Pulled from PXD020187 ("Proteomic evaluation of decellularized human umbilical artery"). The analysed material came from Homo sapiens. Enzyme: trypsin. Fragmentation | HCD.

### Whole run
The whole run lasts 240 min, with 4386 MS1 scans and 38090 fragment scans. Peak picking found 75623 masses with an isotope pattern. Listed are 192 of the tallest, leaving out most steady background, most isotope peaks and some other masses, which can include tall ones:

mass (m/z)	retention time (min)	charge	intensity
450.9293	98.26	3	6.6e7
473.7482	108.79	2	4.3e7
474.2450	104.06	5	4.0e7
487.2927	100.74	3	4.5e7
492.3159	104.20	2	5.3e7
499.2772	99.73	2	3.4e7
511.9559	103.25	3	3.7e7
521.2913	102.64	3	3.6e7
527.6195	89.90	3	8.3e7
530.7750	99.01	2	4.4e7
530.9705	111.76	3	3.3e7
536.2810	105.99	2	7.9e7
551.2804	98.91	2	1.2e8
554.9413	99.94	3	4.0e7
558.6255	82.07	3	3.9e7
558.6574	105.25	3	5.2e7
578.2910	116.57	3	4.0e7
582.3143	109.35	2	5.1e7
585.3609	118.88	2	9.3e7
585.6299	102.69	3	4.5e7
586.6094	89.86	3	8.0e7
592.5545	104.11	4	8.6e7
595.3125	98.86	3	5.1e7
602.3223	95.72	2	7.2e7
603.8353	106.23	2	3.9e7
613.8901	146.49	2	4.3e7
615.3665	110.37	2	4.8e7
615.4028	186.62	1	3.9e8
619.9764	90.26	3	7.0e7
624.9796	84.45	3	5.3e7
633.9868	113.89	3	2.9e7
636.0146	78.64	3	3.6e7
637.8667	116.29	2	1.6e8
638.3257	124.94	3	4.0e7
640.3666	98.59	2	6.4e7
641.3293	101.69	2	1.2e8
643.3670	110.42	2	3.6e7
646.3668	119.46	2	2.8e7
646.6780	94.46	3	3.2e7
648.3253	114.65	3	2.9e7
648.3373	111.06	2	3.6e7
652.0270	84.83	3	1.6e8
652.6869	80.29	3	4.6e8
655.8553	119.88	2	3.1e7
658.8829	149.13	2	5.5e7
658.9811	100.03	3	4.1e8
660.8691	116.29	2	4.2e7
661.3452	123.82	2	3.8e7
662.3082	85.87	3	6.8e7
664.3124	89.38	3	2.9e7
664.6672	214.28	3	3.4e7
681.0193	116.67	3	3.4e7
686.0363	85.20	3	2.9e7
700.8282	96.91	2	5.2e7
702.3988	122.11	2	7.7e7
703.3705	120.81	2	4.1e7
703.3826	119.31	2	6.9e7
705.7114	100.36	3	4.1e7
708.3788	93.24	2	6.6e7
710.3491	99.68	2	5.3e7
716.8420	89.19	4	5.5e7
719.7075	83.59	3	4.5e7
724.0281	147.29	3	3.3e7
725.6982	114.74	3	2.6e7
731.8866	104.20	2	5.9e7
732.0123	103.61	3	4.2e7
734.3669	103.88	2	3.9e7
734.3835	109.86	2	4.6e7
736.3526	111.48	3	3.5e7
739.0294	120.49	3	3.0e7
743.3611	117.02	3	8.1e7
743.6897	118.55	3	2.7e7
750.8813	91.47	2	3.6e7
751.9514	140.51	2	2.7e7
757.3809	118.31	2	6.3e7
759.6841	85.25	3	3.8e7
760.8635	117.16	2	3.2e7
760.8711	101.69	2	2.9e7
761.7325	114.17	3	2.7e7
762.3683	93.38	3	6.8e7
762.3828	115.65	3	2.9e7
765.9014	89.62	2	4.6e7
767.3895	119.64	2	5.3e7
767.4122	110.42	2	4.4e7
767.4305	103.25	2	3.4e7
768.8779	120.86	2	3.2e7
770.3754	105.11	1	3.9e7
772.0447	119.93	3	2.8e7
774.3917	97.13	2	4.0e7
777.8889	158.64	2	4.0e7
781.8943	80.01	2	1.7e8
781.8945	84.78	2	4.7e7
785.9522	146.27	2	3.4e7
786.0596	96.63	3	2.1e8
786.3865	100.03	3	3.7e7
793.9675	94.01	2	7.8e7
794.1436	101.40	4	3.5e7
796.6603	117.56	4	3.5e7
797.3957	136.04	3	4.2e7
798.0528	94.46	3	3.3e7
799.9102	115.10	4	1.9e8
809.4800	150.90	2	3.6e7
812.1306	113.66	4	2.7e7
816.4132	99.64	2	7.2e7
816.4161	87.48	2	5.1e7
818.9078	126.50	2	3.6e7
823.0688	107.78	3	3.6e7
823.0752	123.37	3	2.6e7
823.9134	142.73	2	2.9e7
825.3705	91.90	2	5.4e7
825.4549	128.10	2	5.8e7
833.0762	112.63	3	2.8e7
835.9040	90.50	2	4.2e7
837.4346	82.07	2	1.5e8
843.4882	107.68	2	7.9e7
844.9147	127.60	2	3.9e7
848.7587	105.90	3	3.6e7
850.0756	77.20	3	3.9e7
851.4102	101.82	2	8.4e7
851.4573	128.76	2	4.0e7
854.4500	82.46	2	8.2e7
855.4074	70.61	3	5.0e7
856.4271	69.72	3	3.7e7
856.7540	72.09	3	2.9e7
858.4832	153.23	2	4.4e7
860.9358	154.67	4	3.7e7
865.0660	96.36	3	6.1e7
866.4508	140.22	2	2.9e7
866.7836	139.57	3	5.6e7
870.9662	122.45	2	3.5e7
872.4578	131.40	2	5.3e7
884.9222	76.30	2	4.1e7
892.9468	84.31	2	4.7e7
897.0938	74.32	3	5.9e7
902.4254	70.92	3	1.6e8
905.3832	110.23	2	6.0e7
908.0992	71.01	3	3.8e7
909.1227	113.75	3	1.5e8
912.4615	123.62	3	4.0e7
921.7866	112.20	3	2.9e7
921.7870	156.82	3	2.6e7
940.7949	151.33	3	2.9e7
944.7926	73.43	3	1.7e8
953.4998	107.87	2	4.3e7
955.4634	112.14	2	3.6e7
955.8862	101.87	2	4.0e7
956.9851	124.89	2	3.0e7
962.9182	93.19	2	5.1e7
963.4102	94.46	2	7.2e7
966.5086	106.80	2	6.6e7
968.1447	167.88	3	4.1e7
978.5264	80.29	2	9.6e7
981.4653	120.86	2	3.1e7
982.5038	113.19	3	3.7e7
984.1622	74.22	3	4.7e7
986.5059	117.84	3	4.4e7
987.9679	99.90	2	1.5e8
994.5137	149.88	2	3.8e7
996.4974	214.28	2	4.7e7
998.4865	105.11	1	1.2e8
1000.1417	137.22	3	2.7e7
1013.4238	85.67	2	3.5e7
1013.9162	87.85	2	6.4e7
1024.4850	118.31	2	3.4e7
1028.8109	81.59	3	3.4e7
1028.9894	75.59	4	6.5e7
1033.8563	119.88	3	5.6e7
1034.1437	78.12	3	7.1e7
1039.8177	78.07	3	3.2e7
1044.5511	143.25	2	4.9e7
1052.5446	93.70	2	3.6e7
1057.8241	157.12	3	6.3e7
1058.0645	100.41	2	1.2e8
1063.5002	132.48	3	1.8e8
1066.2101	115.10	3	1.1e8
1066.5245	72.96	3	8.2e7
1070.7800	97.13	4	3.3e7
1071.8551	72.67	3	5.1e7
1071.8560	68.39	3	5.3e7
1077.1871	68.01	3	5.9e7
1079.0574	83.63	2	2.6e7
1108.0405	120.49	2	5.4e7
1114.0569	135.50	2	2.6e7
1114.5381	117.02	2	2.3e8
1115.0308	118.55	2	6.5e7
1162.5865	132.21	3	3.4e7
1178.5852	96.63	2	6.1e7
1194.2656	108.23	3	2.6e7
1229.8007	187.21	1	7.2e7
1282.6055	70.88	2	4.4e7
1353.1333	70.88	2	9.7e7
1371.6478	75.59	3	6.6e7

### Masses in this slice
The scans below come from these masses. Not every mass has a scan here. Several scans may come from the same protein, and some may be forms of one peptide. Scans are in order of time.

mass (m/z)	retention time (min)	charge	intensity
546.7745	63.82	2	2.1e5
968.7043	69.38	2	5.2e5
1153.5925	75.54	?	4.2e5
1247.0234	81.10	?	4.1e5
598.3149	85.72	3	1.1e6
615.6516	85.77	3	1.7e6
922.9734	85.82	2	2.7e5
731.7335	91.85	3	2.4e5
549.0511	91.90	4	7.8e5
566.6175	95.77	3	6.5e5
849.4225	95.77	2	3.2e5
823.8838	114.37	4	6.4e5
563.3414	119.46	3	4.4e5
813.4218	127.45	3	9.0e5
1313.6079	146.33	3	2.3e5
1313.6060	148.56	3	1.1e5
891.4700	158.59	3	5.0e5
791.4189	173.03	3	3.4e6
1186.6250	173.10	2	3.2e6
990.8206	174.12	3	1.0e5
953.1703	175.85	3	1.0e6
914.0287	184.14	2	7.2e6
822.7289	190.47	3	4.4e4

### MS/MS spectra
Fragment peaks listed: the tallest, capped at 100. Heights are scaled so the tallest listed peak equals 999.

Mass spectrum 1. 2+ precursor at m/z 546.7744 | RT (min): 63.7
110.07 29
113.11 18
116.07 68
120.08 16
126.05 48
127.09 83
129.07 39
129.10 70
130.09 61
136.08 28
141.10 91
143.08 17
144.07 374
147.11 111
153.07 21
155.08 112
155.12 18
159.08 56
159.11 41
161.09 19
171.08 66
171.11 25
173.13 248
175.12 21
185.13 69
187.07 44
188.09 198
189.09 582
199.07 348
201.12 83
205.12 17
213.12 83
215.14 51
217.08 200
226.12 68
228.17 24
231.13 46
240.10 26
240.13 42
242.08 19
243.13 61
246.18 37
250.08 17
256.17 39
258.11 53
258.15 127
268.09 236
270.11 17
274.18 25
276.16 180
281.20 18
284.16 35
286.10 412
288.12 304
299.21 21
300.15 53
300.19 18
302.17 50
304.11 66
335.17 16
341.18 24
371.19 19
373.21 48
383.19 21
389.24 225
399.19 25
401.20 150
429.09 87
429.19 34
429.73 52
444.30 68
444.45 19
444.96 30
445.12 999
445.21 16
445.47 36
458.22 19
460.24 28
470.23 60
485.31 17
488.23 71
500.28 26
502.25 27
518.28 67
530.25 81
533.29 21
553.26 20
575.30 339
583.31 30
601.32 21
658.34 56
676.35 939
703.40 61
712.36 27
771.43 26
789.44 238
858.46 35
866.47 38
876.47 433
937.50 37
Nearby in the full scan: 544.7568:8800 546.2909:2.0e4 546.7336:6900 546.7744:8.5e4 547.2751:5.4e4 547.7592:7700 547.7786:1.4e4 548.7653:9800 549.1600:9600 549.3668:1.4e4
ID: DTSITGELEK
Estimated confidence: confident, 99%
Fragment assignments:
147.11: y1
276.16: y2
389.24: y3
518.28: y4
575.30: y5
676.35: y6
789.44: y7
876.47: y8
217.08: b2
304.11: b3
129.10: y1-18
130.09: y1-17
258.15: y2-18
500.28: y4-18
658.34: y6-18
771.43: y7-18
858.46: y8-18
429.73: y8-18(2+)
199.07: b2-18
286.10: b3-18
399.19: b4-18
189.09: a2
159.08: internal TG
173.13: internal SI-28
187.07: internal GE
201.12: internal SI
215.14: internal IT
243.13: internal EL
270.11: internal TGE-18
284.16: internal TSI-18
288.12: internal TGE
300.15: internal GEL
302.17: internal TSI
401.20: internal ITGE
429.19: internal GELE

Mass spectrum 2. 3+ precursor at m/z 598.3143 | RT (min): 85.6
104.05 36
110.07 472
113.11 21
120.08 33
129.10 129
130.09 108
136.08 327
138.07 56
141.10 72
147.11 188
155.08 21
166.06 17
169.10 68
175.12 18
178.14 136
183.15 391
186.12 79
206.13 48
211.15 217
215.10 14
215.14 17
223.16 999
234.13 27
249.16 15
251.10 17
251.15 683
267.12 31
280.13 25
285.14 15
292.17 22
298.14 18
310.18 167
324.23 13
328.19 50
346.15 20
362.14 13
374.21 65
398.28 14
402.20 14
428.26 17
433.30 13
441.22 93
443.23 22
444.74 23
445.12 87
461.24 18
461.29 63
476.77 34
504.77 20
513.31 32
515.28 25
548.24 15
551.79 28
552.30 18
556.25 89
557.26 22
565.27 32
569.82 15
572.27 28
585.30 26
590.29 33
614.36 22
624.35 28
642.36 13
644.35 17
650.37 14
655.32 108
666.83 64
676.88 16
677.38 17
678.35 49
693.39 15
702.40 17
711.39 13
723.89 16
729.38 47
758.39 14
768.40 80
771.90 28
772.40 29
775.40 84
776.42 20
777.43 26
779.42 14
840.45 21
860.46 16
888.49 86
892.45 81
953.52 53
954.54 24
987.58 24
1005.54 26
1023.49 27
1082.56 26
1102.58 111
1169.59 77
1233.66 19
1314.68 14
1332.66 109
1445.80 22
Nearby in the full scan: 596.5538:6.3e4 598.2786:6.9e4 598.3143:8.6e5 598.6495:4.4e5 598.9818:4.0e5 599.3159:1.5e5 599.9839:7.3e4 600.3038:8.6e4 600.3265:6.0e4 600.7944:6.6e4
ID: HLPIYSEK[Carbamidomethyl]IVDMYK
Estimated confidence: fairly confident, 90%
Fragment assignments:
147.11: y1
310.18: y2
441.22: y3
556.25: y4
655.32: y5
768.40: y6
953.52: y7
1082.56: y8
1169.59: y9
585.30: y9(2+)
1332.66: y10
666.83: y10(2+)
771.90: y12(2+)
251.15: b2
461.29: b4
624.35: b5
711.39: b6
569.82: b9(2+)
129.10: y1-18
130.09: y1-17
292.17: y2-18
504.77: b8-17(2+)
223.16: a2
433.30: a4
183.15: internal LP-28
211.15: internal LP
215.10: internal VD
251.10: internal YS
324.23: internal LPI
328.19: internal IVD
346.15: internal VDM
374.21: internal PIY
398.28: internal K[Carbamidomethyl]IV
402.20: internal SEK[Carbamidomethyl]
428.26: internal EK[Carbamidomethyl]I
461.24: internal PIYS
513.31: internal K[Carbamidomethyl]IVD
515.28: internal SEK[Carbamidomethyl]I
565.27: internal YSEK[Carbamidomethyl]
590.29: internal PIYSE
775.40: internal PIYSEK[Carbamidomethyl]
104.05: M immonium
110.07: H immonium
136.08: Y immonium
557.26: y4+i
772.40: y12(2+)+i

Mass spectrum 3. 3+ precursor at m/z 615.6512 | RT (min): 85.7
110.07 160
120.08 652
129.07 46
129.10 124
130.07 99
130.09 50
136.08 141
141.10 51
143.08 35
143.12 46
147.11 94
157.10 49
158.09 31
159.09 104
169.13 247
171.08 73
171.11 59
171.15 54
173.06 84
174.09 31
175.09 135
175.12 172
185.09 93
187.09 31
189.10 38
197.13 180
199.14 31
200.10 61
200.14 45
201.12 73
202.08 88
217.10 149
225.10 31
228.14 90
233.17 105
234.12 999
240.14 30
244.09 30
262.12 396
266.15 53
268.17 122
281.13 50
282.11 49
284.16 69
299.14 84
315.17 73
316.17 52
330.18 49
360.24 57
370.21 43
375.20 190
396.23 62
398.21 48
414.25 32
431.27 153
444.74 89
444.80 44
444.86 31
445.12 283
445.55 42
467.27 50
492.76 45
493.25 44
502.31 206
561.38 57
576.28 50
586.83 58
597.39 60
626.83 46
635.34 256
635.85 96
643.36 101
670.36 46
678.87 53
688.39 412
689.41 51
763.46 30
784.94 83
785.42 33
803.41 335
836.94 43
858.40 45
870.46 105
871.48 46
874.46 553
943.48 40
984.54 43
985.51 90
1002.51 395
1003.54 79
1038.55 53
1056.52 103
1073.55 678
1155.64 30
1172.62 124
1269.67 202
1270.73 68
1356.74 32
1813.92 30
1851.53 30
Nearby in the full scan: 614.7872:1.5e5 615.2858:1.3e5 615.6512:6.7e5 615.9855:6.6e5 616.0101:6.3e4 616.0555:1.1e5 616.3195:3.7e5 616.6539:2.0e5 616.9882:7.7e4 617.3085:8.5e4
ID: NFINSPVAQADWAAK[Carbamidomethyl]R
Estimated confidence: fairly confident, 90%
Fragment assignments:
175.12: y1
360.24: y2
431.27: y3
502.31: y4
688.39: y5
803.41: y6
874.46: y7
1002.51: y8
1073.55: y9
1172.62: y10
1269.67: y11
635.34: y11(2+)
262.12: b2
375.20: b3
576.28: b5
158.09: y1-17
414.25: y3-17
492.76: y8-18(2+)
493.25: y8-17(2+)
1056.52: y9-17
626.83: y11-17(2+)
234.12: a2
143.08: internal AA
143.12: internal VA-28
157.10: internal SP-28
169.13: internal PV-28
171.11: internal VA
174.09: internal NS-28
185.09: internal SP
197.13: internal PV
200.10: internal AQ
200.14: internal IN-28
202.08: internal NS
228.14: internal IN
266.15: internal SPV-18
268.17: internal PVA
281.13: internal NSP-18
284.16: internal SPV
299.14: internal NSP
315.17: internal INS
370.21: internal VAQA
396.23: internal PVAQ
398.21: internal NSPV
467.27: internal PVAQA
120.08: F immonium
159.09: W immonium
635.85: y11(2+)+i

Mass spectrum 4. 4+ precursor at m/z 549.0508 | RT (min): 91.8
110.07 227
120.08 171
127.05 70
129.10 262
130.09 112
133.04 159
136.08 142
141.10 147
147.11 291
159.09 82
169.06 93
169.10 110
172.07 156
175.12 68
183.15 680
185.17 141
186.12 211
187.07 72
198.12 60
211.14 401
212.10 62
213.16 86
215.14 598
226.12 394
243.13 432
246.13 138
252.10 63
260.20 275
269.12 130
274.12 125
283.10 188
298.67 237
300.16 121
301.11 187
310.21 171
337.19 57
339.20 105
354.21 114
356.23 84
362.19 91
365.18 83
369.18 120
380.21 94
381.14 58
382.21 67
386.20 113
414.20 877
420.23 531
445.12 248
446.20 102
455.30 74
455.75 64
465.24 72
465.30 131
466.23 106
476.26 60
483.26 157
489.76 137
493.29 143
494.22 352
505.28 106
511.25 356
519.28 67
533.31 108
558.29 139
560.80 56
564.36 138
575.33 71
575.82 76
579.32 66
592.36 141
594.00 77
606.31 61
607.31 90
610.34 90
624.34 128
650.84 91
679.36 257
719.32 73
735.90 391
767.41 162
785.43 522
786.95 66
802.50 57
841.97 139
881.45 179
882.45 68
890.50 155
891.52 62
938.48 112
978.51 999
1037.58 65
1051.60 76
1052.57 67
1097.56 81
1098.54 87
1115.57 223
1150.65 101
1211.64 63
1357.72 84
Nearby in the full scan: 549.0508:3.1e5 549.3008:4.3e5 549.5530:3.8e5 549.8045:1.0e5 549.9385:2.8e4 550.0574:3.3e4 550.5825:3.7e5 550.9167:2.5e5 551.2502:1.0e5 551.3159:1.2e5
ID: LEGNPIVLGK[Carbamidomethyl]HPNSFIC[Carbamidomethyl]LK
Estimated confidence: fairly confident, 90%
Fragment assignments:
147.11: y1
260.20: y2
420.23: y3
533.31: y4
767.41: y6
881.45: y7
978.51: y8
489.76: y8(2+)
1115.57: y9
558.29: y9(2+)
650.84: y10(2+)
679.36: y11(2+)
735.90: y12(2+)
785.43: y13(2+)
841.97: y14(2+)
890.50: y15(2+)
594.00: y15(3+)
243.13: b2
300.16: b3
414.20: b4
511.25: b5
624.34: b6
476.26: b13(3+)
505.28: b14(3+)
129.10: y1-18
130.09: y1-17
1097.56: y9-18
1098.54: y9-17
494.22: b5-17
607.31: b6-17
215.14: a2
386.20: a4
483.26: a5
169.06: internal EG-18
172.07: internal GN
183.15: internal PI-28
185.17: internal IV-28
187.07: internal EG
211.14: internal PI
212.10: internal NP
213.16: internal IV
246.13: internal IC[Carbamidomethyl]-28
269.12: internal GNP
274.12: internal IC[Carbamidomethyl]
283.10: internal EGN-18
301.11: internal EGN
310.21: internal PIV
356.23: internal LGK[Carbamidomethyl]
380.21: internal GK[Carbamidomethyl]H
382.21: internal GNPI
446.20: internal PNSF
455.30: internal VLGK[Carbamidomethyl]
493.29: internal LGK[Carbamidomethyl]H
719.32: internal PNSFIC[Carbamidomethyl]
110.07: H immonium
120.08: F immonium
133.04: C(cam) immonium
882.45: y7+i

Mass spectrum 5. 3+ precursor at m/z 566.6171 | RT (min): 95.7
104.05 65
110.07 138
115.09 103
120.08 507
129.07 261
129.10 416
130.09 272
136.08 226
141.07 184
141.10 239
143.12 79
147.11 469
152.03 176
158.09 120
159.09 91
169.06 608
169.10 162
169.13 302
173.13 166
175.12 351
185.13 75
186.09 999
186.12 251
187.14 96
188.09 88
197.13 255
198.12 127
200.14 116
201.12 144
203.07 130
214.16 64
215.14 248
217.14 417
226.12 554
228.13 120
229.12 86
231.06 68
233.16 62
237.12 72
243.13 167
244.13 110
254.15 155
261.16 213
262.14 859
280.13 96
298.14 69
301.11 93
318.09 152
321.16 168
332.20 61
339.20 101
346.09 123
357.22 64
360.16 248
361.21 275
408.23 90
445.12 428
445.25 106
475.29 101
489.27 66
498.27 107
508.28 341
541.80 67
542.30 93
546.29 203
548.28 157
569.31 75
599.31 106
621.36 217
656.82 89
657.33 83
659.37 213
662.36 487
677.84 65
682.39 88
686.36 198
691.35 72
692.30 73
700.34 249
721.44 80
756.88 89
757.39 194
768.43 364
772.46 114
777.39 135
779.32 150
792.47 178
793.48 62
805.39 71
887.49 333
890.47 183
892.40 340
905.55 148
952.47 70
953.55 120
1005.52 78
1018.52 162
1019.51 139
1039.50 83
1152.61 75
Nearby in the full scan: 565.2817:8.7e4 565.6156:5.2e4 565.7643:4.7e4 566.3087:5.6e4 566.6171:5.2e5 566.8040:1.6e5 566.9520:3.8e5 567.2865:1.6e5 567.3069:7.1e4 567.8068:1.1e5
ID: GQLSDDEK[Carbamidomethyl]FLFVDK
Estimated confidence: fairly confident, 90%
Fragment assignments:
147.11: y1
262.14: y2
361.21: y3
508.28: y4
621.36: y5
768.43: y6
953.55: y7
541.80: y8(2+)
599.31: y9(2+)
700.34: y11(2+)
756.88: y12(2+)
186.09: b2
129.10: y1-18
130.09: y1-17
244.13: y2-18
169.06: b2-17
158.09: a2
318.09: internal SDD
408.23: internal FLF
120.08: F immonium

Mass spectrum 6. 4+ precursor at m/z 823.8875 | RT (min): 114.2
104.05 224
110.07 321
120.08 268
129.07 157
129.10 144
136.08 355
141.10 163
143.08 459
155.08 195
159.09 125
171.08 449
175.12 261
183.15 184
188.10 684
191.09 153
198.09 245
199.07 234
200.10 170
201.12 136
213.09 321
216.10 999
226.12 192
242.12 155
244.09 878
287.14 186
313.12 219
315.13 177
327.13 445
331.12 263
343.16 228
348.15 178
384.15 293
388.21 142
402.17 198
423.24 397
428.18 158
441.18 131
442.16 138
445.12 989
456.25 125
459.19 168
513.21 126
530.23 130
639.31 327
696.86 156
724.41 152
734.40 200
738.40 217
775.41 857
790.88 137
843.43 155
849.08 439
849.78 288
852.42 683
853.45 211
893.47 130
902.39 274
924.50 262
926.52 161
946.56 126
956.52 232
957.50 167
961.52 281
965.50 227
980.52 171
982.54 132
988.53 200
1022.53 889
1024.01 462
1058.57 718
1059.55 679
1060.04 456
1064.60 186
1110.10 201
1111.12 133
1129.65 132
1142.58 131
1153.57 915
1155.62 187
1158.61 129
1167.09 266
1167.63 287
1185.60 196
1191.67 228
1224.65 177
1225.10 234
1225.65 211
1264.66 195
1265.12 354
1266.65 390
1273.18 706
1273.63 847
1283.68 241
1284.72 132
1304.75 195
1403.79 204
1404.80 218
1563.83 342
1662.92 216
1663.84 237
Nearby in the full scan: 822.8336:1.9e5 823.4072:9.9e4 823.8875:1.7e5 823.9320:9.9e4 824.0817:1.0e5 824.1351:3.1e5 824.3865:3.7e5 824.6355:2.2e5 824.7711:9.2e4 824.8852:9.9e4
ID: NTDQASMPDNTAAQK[Carbamidomethyl]VC[Carbamidomethyl]HLMGINVTDFTR
Estimated confidence: leaning, 65%
Runners-up: NTDQASMPDNTAAQKVC[Carbamidomethyl]H[Carbamidomethyl]LMGINVTDFTR (doubtful, 5%)
The peaks do not settle the modification site.
Fragment assignments (best match):
175.12: y1
423.24: y3
639.31: y5
738.40: y6
852.42: y7
965.50: y8
1022.53: y9
1153.57: y10
1266.65: y11
1024.01: y17(2+)
1059.55: y18(2+)
1167.09: y20(2+)
849.08: y22(3+)
216.10: b2
331.12: b3
459.19: b4
530.23: b5
198.09: b2-18
199.07: b2-17
313.12: b3-18
441.18: b4-18
442.16: b4-17
513.21: b5-17
188.10: a2
287.14: internal QAS
315.13: internal DQA
327.13: internal PDN
402.17: internal DQAS
428.18: internal PDNT
456.25: internal AAQK[Carbamidomethyl]
104.05: M immonium
110.07: H immonium
120.08: F immonium
1060.04: y18(2+)+i

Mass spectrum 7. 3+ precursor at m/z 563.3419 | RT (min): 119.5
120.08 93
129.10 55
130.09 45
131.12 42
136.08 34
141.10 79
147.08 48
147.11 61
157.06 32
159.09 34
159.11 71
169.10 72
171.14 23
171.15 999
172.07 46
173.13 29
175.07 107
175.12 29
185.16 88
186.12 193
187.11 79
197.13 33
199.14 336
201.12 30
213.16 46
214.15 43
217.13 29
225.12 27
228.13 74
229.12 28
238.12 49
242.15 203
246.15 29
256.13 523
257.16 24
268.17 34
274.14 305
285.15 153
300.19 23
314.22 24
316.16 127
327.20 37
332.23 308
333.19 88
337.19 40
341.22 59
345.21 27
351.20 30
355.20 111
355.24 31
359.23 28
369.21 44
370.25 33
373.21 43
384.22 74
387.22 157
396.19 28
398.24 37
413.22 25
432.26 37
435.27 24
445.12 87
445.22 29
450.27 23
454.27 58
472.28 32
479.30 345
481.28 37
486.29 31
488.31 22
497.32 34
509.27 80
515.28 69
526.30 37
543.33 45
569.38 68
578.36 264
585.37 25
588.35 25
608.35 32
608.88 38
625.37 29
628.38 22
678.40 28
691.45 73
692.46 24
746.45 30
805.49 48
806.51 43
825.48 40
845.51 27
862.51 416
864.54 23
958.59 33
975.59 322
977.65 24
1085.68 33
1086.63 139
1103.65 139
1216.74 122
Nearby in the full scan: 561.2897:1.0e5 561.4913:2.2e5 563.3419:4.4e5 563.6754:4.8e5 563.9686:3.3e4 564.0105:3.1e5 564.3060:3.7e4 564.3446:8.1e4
ID: VVSSVLQLGNIVFK[Carbamidomethyl]K
Estimated confidence: fairly confident, 90%
Fragment assignments:
147.11: y1
332.23: y2
479.30: y3
578.36: y4
691.45: y5
805.49: y6
862.51: y7
975.59: y8
488.31: y8(2+)
1103.65: y9
1216.74: y10
199.14: b2
373.21: b4
472.28: b5
129.10: y1-18
130.09: y1-17
314.22: y2-18
1086.63: y9-17
268.17: b3-18
355.20: b4-18
454.27: b5-18
171.15: a2
345.21: a4
147.08: internal SS-28
157.06: internal SS-18
159.11: internal VS-28
169.10: internal VS-18
172.07: internal GN
175.07: internal SS
185.16: internal VL-28
187.11: internal VS
213.16: internal VL
214.15: internal LQ-28
228.13: internal NI
242.15: internal LQ
256.13: internal VSS-18
274.14: internal VSS
285.15: internal LGN
300.19: internal SVL
327.20: internal NIV
333.19: internal FK[Carbamidomethyl]
341.22: internal VLQ
355.24: internal LQL
384.22: internal GNIV
387.22: internal SSVL
398.24: internal LGNI
413.22: internal QLGN
432.26: internal VFK[Carbamidomethyl]
120.08: F immonium

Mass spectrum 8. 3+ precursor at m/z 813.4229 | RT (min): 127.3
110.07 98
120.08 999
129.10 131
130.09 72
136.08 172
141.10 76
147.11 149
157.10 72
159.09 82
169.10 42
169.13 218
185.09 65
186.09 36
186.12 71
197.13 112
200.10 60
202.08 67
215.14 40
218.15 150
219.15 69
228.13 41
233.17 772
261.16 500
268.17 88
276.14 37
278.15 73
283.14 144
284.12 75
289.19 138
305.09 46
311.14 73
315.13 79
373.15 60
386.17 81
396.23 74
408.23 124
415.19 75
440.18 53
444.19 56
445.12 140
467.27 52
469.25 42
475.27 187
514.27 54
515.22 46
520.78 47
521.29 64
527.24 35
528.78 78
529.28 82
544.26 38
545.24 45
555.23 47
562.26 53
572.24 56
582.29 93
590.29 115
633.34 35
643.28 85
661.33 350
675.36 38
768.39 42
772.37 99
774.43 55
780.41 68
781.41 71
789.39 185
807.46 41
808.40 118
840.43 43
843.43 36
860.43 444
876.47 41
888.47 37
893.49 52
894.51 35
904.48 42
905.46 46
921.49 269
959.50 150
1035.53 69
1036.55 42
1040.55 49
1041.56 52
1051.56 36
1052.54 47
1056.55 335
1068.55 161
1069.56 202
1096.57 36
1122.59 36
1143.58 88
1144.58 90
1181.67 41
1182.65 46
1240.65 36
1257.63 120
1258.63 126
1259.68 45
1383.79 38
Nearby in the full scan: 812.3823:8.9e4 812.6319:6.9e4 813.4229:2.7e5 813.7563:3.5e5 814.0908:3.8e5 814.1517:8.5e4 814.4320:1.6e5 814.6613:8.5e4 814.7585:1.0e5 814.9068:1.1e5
ID: FLFVDK[Carbamidomethyl]NFINSPVAQADWAAK
Estimated confidence: leaning, 70%
Fragment assignments:
147.11: y1
218.15: y2
289.19: y3
475.27: y4
590.29: y5
661.33: y6
789.39: y7
860.43: y8
959.50: y9
1056.55: y10
528.78: y10(2+)
1143.58: y11
1257.63: y12
261.16: b2
408.23: b3
921.49: b7
1068.55: b8
129.10: y1-18
130.09: y1-17
772.37: y7-17
781.41: b13-17(2+)
233.17: a2
893.49: a7
1040.55: a8
157.10: internal SP-28
169.13: internal PV-28
185.09: internal SP
197.13: internal PV
200.10: internal AQ
202.08: internal NS
228.13: internal IN
268.17: internal PVA
315.13: internal QAD
373.15: internal ADW
386.17: internal AQAD
396.23: internal PVAQ
415.19: internal DK[Carbamidomethyl]N
444.19: internal ADWA
467.27: internal PVAQA
514.27: internal VDK[Carbamidomethyl]N
562.26: internal DK[Carbamidomethyl]NF
582.29: internal PVAQAD
120.08: F immonium
159.09: W immonium
529.28: y10(2+)+i
1041.56: a8+i
1069.56: b8+i
1144.58: y11+i
1258.63: y12+i

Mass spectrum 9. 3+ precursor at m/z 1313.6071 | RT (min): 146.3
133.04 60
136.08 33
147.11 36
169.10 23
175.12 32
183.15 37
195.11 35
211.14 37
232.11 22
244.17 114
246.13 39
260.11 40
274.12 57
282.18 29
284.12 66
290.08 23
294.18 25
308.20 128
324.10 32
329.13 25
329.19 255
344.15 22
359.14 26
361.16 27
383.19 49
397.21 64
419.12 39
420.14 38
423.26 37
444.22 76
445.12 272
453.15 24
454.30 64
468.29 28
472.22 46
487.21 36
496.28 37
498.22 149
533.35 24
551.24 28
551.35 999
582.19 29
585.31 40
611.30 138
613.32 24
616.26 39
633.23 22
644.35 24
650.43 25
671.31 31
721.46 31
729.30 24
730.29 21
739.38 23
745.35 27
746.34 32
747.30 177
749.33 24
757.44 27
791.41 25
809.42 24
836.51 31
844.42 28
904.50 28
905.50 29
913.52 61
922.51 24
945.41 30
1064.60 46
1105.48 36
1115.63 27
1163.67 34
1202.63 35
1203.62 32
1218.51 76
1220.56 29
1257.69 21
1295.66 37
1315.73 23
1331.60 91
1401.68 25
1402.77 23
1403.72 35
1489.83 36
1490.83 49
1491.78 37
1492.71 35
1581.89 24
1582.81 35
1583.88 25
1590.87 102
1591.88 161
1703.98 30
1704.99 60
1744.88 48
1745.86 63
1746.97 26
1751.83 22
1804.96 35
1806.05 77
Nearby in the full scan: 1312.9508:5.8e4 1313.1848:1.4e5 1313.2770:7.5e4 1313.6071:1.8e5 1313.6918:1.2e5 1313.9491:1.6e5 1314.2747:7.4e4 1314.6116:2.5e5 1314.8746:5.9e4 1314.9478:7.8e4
ID: KENDEMPTC[Carbamidomethyl]LLC[Carbamidomethyl]VC[Carbamidomethyl]LSGSVYC[Carbamidomethyl]EEVDIDAVPPLPK as its M+1 isotope
Estimated confidence: confident, 99%
Fragment assignments:
147.11: y1
244.17: y2
454.30: y4
551.35: y5
650.43: y6
721.46: y7
836.51: y8
1064.60: y10
1163.67: y11
791.41: y14(2+)
1744.88: y15
487.21: b4
616.26: b5
747.30: b6
945.41: b8
1218.51: b10
1331.60: b11
746.34: b12(2+)
1403.72: y13-18
729.30: b6-18
730.29: b6-17
294.18: internal VPP
308.20: internal PPL
344.15: internal EVD
359.14: internal PTC[Carbamidomethyl]
361.16: internal C[Carbamidomethyl]LS
383.19: internal DAVP
419.12: internal C[Carbamidomethyl]EE
420.14: internal C[Carbamidomethyl]VC[Carbamidomethyl]
453.15: internal YC[Carbamidomethyl]E
472.22: internal PTC[Carbamidomethyl]L
582.19: internal YC[Carbamidomethyl]EE
585.31: internal PTC[Carbamidomethyl]LL
133.04: C(cam) immonium
136.08: Y immonium
1745.86: y15+i

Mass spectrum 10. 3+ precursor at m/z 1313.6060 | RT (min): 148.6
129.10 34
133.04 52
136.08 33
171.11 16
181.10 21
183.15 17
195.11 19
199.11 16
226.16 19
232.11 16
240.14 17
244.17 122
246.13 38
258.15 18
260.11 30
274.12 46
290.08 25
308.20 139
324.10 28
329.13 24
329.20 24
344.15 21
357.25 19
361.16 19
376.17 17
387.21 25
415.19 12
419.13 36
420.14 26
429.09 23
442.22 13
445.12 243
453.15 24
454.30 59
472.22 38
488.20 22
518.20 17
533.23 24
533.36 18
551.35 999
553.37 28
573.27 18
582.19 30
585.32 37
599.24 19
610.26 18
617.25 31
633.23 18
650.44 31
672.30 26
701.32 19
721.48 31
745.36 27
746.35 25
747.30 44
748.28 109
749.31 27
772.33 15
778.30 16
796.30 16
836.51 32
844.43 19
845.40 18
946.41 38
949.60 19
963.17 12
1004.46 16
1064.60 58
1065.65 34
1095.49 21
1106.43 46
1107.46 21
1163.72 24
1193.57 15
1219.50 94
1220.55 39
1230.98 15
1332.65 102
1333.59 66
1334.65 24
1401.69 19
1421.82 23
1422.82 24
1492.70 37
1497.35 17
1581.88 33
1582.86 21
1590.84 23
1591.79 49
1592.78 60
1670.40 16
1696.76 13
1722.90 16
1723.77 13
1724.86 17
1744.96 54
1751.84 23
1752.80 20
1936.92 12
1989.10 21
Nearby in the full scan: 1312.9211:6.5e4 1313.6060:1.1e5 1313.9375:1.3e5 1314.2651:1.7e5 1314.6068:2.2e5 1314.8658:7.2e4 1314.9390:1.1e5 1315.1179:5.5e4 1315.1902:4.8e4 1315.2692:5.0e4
ID: KEN[Deamidated]DEMPTC[Carbamidomethyl]LLC[Carbamidomethyl]VC[Carbamidomethyl]LSGSVYC[Carbamidomethyl]EEVDIDAVPPLPK
Estimated confidence: fairly confident, 85%
Fragment assignments:
244.17: y2
357.25: y3
454.30: y4
551.35: y5
650.44: y6
721.48: y7
836.51: y8
949.60: y9
1064.60: y10
1163.72: y11
1421.82: y13
258.15: b2
488.20: b4
617.25: b5
748.28: b6
946.41: b8
1106.43: b9
1219.50: b10
610.26: b10(2+)
1332.65: b11
129.10: y1-18
226.16: y2-18
240.14: b2-18
599.24: b5-18
171.11: internal AV
181.10: internal PT-18
195.11: internal PP
199.11: internal PT
232.11: internal C[Carbamidomethyl]V-28
246.13: internal C[Carbamidomethyl]L-28
260.11: internal C[Carbamidomethyl]V
274.12: internal C[Carbamidomethyl]L
290.08: internal C[Carbamidomethyl]E
308.20: internal PPL
324.10: internal YC[Carbamidomethyl]
344.15: internal EVD
361.16: internal C[Carbamidomethyl]LS
387.21: internal C[Carbamidomethyl]LL
415.19: internal DIDA
419.13: internal C[Carbamidomethyl]EE
420.14: internal C[Carbamidomethyl]VC[Carbamidomethyl]
453.15: internal YC[Carbamidomethyl]E
472.22: internal PTC[Carbamidomethyl]L
518.20: internal C[Carbamidomethyl]EEV
533.23: internal LC[Carbamidomethyl]VC[Carbamidomethyl]
582.19: internal YC[Carbamidomethyl]EE
585.32: internal PTC[Carbamidomethyl]LL
133.04: C(cam) immonium
136.08: Y immonium
1422.82: y13+i

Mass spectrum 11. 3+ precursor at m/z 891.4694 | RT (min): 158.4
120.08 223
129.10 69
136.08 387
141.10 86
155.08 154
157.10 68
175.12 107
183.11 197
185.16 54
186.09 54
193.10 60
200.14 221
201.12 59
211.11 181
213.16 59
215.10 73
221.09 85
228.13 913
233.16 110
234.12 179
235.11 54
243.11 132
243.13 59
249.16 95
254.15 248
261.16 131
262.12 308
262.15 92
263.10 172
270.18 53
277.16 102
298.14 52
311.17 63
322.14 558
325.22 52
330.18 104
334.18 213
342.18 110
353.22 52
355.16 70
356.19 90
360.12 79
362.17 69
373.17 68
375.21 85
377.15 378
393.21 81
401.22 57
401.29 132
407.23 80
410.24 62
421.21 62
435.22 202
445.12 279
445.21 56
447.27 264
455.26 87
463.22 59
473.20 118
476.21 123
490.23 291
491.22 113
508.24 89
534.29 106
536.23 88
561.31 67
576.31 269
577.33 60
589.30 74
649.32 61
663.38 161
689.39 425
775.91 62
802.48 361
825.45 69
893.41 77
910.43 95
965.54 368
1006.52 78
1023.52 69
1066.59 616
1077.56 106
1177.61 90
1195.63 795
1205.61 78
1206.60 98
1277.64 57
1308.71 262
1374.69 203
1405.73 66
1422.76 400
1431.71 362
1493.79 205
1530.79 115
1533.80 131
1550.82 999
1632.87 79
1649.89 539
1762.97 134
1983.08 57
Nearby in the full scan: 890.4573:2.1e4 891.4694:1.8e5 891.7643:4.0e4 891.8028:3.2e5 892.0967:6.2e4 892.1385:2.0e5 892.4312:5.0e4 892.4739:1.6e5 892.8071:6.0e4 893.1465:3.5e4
ID: INFDVTGYIVGANIETYLLEK[Carbamidomethyl]SR
Estimated confidence: fairly confident, 90%
Fragment assignments:
175.12: y1
262.15: y2
447.27: y3
576.31: y4
689.39: y5
802.48: y6
965.54: y7
1066.59: y8
1195.63: y9
1308.71: y10
1422.76: y11
1493.79: y12
1550.82: y13
775.91: y13(2+)
1649.89: y14
825.45: y14(2+)
1762.97: y15
228.13: b2
375.21: b3
490.23: b4
589.30: b5
910.43: b8
1023.52: b9
1177.61: y9-18
1405.73: y11-17
1533.80: y13-17
1632.87: y14-17
211.11: b2-17
473.20: b4-17
893.41: b8-17
200.14: a2
561.31: a5
129.10: internal VG-28
157.10: internal VG
183.11: internal VT-18
185.16: internal IV-28
186.09: internal AN
193.10: internal GY-28
201.12: internal VT
213.16: internal IV
215.10: internal DV
221.09: internal GY
234.12: internal NF-28
235.11: internal FD-28
243.11: internal GAN
243.13: internal IE
249.16: internal YI-28
262.12: internal NF
263.10: internal FD
270.18: internal IVG
277.16: internal YI
322.14: internal TGY
334.18: internal GYI
342.18: internal VGAN
356.19: internal GANI
362.17: internal FDV
373.17: internal DVTG
377.15: internal NFD
421.21: internal VTGY
435.22: internal TGYI
463.22: internal FDVT
476.21: internal NFDV
120.08: F immonium
136.08: Y immonium

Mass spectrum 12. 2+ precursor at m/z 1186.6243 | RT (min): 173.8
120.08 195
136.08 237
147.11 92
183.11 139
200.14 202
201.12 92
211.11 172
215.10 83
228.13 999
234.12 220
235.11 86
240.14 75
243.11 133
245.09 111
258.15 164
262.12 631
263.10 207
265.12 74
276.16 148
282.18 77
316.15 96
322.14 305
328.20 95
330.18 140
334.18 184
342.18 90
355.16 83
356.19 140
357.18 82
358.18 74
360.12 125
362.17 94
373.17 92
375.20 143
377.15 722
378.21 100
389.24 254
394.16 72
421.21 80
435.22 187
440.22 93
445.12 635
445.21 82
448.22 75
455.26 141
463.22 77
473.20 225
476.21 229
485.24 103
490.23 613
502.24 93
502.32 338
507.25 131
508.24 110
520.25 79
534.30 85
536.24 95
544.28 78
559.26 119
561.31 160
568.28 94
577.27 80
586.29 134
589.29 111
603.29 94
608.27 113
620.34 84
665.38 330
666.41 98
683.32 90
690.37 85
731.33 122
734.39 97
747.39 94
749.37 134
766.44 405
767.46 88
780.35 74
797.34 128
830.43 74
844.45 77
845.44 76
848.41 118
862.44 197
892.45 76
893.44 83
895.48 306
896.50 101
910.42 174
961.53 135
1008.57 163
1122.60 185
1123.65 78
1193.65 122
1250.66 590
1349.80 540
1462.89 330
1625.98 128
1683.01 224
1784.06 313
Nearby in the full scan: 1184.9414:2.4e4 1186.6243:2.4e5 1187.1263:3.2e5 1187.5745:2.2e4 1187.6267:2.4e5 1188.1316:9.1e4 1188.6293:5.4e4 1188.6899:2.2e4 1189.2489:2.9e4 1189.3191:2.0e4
Against scan 11, the neutral mass is about 300.15 Da lighter. Shared peaks include scan 11's b2, b3, b4, b5 and b8. Shifted by that mass: that scan's y3 to 147.11 (y1 here), y4 to 276.16 (y2 here), y5 to 389.24 (y3 here), y6 to 502.32 (y4 here), y7 to 665.38 (y5 here).
ID: INFDVTGYIVGANIETYLLEK
Estimated confidence: confident, 99%
Fragment assignments:
147.11: y1
276.16: y2
389.24: y3
502.32: y4
665.38: y5
766.44: y6
895.48: y7
1008.57: y8
1193.65: y10
228.13: b2
375.20: b3
490.23: b4
589.29: b5
690.37: b6
747.39: b7
910.42: b8
1122.60: b10
1250.66: b12
258.15: y2-18
211.11: b2-17
357.18: b3-18
358.18: b3-17
473.20: b4-17
200.14: a2
561.31: a5
243.11: internal GAN
316.15: internal DVT
322.14: internal TGY
334.18: internal GYI
342.18: internal VGAN
356.19: internal GANI
362.17: internal FDV
373.17: internal DVTG
377.15: internal NFD
378.21: internal TYL
394.16: internal ETY
421.21: internal VTGY
435.22: internal TGYI
463.22: internal FDVT
476.21: internal NFDV
507.25: internal IETY
120.08: F immonium
136.08: Y immonium

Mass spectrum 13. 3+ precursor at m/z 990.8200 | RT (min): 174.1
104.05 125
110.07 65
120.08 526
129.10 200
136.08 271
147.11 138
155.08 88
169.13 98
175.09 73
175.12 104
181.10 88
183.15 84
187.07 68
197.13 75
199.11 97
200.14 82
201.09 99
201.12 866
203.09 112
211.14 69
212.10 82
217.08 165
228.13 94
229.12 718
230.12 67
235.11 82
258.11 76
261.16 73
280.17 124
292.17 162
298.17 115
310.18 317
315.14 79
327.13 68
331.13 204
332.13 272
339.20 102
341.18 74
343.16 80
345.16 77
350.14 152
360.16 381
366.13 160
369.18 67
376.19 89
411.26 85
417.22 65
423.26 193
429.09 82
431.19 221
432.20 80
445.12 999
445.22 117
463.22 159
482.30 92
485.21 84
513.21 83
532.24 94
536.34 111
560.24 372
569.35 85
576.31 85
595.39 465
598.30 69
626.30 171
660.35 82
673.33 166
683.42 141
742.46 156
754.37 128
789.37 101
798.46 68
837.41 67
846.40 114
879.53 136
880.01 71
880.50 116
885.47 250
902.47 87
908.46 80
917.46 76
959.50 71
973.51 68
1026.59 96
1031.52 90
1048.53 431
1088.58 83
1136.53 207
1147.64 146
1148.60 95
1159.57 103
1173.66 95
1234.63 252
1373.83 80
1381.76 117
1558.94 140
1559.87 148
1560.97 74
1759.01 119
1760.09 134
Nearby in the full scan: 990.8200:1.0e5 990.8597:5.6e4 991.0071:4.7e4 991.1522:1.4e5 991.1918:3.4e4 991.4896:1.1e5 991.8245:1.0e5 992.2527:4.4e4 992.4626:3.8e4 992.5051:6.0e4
ID: DIMAEIYKN[Deamidated]GPVEGAFSVYSDFLLYK
Estimated confidence: fairly confident, 90%
Fragment assignments:
147.11: y1
310.18: y2
423.26: y3
536.34: y4
683.42: y5
885.47: y7
1048.53: y8
1234.63: y10
229.12: b2
360.16: b3
431.19: b4
560.24: b5
673.33: b6
1136.53: b10
129.10: y1-18
292.17: y2-18
1031.52: y8-17
201.12: a2
532.24: a5
258.11: internal EGA
332.13: internal MAE
350.14: internal SDF
366.13: internal YSD
369.18: internal N[Deamidated]GPV
376.19: internal DFL
445.22: internal IMAE
463.22: internal SDFL
104.05: M immonium
120.08: F immonium
136.08: Y immonium
230.12: b2+i
432.20: b4+i

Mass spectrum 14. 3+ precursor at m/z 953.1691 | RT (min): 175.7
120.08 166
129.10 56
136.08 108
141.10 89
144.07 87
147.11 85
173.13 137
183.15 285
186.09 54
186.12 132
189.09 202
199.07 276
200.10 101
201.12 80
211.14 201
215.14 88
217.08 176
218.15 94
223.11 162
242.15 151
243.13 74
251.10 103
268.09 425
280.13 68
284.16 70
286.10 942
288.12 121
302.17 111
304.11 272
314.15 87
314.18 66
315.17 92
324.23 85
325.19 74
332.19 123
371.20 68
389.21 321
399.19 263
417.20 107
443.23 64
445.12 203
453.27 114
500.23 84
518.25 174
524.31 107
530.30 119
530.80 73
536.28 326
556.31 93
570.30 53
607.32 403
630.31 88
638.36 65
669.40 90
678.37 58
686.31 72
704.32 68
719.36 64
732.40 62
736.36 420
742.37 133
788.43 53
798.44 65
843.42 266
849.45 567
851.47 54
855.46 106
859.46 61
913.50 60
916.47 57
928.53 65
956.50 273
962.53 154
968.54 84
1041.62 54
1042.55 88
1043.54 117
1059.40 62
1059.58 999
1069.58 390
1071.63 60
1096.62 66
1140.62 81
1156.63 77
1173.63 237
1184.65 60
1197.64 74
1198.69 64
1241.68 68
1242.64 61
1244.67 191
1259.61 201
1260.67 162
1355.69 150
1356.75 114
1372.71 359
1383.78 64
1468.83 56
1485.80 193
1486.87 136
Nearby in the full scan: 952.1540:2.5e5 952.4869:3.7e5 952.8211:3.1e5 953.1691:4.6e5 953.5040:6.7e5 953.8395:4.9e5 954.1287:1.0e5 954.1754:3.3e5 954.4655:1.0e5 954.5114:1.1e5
Compared with scan 1, the neutral mass is about 1764.95 Da heavier. Recurring here: scan 1's b2, b3 and y1.
ID: DTSITGELEK[Carbamidomethyl]QLLQANPILEAFGNAK
Estimated confidence: leaning, 70%
Fragment assignments:
147.11: y1
218.15: y2
332.19: y3
389.21: y4
536.28: y5
607.32: y6
736.36: y7
849.45: y8
962.53: y9
1059.58: y10
1173.63: y11
1244.67: y12
217.08: b2
304.11: b3
417.20: b4
518.25: b5
1259.61: b11
630.31: b11(2+)
1372.71: b12
129.10: y1-18
201.12: y2-17
314.18: y3-18
315.17: y3-17
1042.55: y10-17
855.46: y16-17(2+)
199.07: b2-18
286.10: b3-18
399.19: b4-18
500.23: b5-18
189.09: a2
183.15: internal PI-28
186.09: internal AN
200.10: internal QA
211.14: internal PI
215.14: internal IT
242.15: internal QL
243.13: internal EL
284.16: internal TSI-18
288.12: internal TGE
302.17: internal TSI
314.15: internal QAN
324.23: internal PIL
325.19: internal NPI
443.23: internal EK[Carbamidomethyl]Q
453.27: internal PILE
524.31: internal PILEA
556.31: internal LEK[Carbamidomethyl]Q
120.08: F immonium

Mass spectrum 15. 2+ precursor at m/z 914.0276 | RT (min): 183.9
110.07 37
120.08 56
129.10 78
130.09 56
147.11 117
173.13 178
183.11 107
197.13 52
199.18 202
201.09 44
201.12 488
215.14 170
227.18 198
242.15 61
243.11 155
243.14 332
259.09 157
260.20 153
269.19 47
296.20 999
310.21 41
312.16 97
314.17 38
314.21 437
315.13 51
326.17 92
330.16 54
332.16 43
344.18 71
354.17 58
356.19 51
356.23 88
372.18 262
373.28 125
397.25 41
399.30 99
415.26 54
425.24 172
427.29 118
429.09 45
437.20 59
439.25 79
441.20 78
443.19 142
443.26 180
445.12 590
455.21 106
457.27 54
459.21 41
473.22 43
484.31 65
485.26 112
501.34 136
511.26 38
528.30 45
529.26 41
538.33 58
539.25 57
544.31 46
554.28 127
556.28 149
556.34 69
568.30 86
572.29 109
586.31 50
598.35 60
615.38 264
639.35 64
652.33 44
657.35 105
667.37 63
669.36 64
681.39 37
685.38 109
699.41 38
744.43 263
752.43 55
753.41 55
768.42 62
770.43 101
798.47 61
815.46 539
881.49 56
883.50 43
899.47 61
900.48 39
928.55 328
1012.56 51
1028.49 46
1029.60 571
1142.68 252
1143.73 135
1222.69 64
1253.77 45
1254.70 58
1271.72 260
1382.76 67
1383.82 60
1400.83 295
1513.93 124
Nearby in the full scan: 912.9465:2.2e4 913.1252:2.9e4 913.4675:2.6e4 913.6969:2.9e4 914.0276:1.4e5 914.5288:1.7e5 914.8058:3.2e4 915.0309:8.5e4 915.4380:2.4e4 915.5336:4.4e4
ID: unknown

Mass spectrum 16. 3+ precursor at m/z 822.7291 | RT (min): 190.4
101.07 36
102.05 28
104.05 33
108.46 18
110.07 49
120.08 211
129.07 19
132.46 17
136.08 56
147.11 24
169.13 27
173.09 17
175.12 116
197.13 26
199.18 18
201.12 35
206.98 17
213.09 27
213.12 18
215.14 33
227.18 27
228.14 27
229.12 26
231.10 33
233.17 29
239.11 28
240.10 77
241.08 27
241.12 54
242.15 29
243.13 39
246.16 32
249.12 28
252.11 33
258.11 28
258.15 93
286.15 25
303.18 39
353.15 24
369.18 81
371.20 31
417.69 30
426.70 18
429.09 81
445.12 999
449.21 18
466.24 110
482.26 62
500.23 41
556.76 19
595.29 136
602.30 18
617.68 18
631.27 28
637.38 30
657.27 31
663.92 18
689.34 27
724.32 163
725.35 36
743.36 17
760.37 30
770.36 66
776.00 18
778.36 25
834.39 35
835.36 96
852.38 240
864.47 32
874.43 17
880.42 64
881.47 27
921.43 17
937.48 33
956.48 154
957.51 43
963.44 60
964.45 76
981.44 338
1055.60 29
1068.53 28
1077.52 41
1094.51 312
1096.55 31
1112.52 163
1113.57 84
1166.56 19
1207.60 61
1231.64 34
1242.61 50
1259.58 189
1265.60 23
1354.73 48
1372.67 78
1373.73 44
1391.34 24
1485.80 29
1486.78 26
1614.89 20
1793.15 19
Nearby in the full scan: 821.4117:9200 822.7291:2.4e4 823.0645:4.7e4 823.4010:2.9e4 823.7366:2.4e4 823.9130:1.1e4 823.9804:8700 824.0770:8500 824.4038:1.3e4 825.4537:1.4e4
ID: LQQLFN[Ammonia-loss]HTM[Oxidation]FILEQEEYQR
Estimated confidence: tentative, 40%
Runners-up: LQQ[Ammonia-loss]LFNHTM[Oxidation]FILEQEEYQR (doubtful, 25%)
The peaks do not settle the modification site.
Fragment assignments (best match):
175.12: y1
303.18: y2
466.24: y3
595.29: y4
724.32: y5
852.38: y6
426.70: y6(2+)
981.44: y7
1094.51: y8
1207.60: y9
242.15: b2
1112.52: b9
556.76: b9(2+)
1259.58: b10
1372.67: b11
1485.80: b12
286.15: y2-17
449.21: y3-17
834.39: y6-18
835.36: y6-17
417.69: y6-18(2+)
963.44: y7-18
1077.52: y8-17
199.18: internal IL-28
215.14: internal LE-28
227.18: internal IL
239.11: internal HT
240.10: internal EQ-18
243.13: internal LE
258.11: internal EQ
371.20: internal LEQ
500.23: internal LEQE
101.07: Q immonium
102.05: E immonium
104.05: M immonium
110.07: H immonium
120.08: F immonium
136.08: Y immonium
1486.78: b12+i

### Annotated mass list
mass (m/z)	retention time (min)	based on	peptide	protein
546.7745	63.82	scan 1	DTSITGELEK	MYH11
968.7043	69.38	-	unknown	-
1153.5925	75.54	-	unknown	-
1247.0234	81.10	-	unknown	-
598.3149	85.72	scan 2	HLPIYSEK[Carbamidomethyl]IVDMYK	MYH11
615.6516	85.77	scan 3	NFINSPVAQADWAAK[Carbamidomethyl]R	MYH11
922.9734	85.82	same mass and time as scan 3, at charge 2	NFINSPVAQADWAAK[Carbamidomethyl]R	MYH11
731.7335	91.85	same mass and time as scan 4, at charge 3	LEGNPIVLGK[Carbamidomethyl]HPNSFIC[Carbamidomethyl]LK	OGN
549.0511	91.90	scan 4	LEGNPIVLGK[Carbamidomethyl]HPNSFIC[Carbamidomethyl]LK	OGN
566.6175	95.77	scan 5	GQLSDDEK[Carbamidomethyl]FLFVDK	MYH11
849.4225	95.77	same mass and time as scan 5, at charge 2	GQLSDDEK[Carbamidomethyl]FLFVDK	MYH11
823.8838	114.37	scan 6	NTDQASMPDNTAAQK[Carbamidomethyl]VC[Carbamidomethyl]HLMGINVTDFTR (uncertain)	MYH11, if the peptide is right
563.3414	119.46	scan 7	VVSSVLQLGNIVFK[Carbamidomethyl]K	MYH11
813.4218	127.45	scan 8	FLFVDK[Carbamidomethyl]NFINSPVAQADWAAK (uncertain)	MYH11, if the peptide is right
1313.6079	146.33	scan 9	KENDEMPTC[Carbamidomethyl]LLC[Carbamidomethyl]VC[Carbamidomethyl]LSGSVYC[Carbamidomethyl]EEVDIDAVPPLPK as its M+1 isotope	OGN
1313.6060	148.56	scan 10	KEN[Deamidated]DEMPTC[Carbamidomethyl]LLC[Carbamidomethyl]VC[Carbamidomethyl]LSGSVYC[Carbamidomethyl]EEVDIDAVPPLPK	OGN
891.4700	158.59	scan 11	INFDVTGYIVGANIETYLLEK[Carbamidomethyl]SR	MYH11 (or a close relative)
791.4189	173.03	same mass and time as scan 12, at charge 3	INFDVTGYIVGANIETYLLEK	MYH11 (or a close relative)
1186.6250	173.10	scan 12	INFDVTGYIVGANIETYLLEK	MYH11 (or a close relative)
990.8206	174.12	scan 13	DIMAEIYKN[Deamidated]GPVEGAFSVYSDFLLYK	CTSB
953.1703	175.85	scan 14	DTSITGELEK[Carbamidomethyl]QLLQANPILEAFGNAK (uncertain)	MYH11, if the peptide is right
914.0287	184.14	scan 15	unknown	-
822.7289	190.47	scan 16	LQQLFN[Ammonia-loss]HTM[Oxidation]FILEQEEYQR (only a guess)	MYH11 (or a close relative), if the peptide is right

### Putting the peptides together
- Scans 1, 2, 3, 5, 7, 11 and 12: 7 peptides of Myosin-11 (MYH11, P35749). These scans cover residues 5-34, 130-143, 207-216, 248-270 and 349-363 of its 1972 residues. 2 of the peptides could also come from a close relative. Scans 6, 8, 14 and 16 may belong here too.
- Scans 4, 9 and 10: 2 peptides of Mimecan (OGN, P20774). These scans cover residues 86-119 and 272-290 of its 298 residues.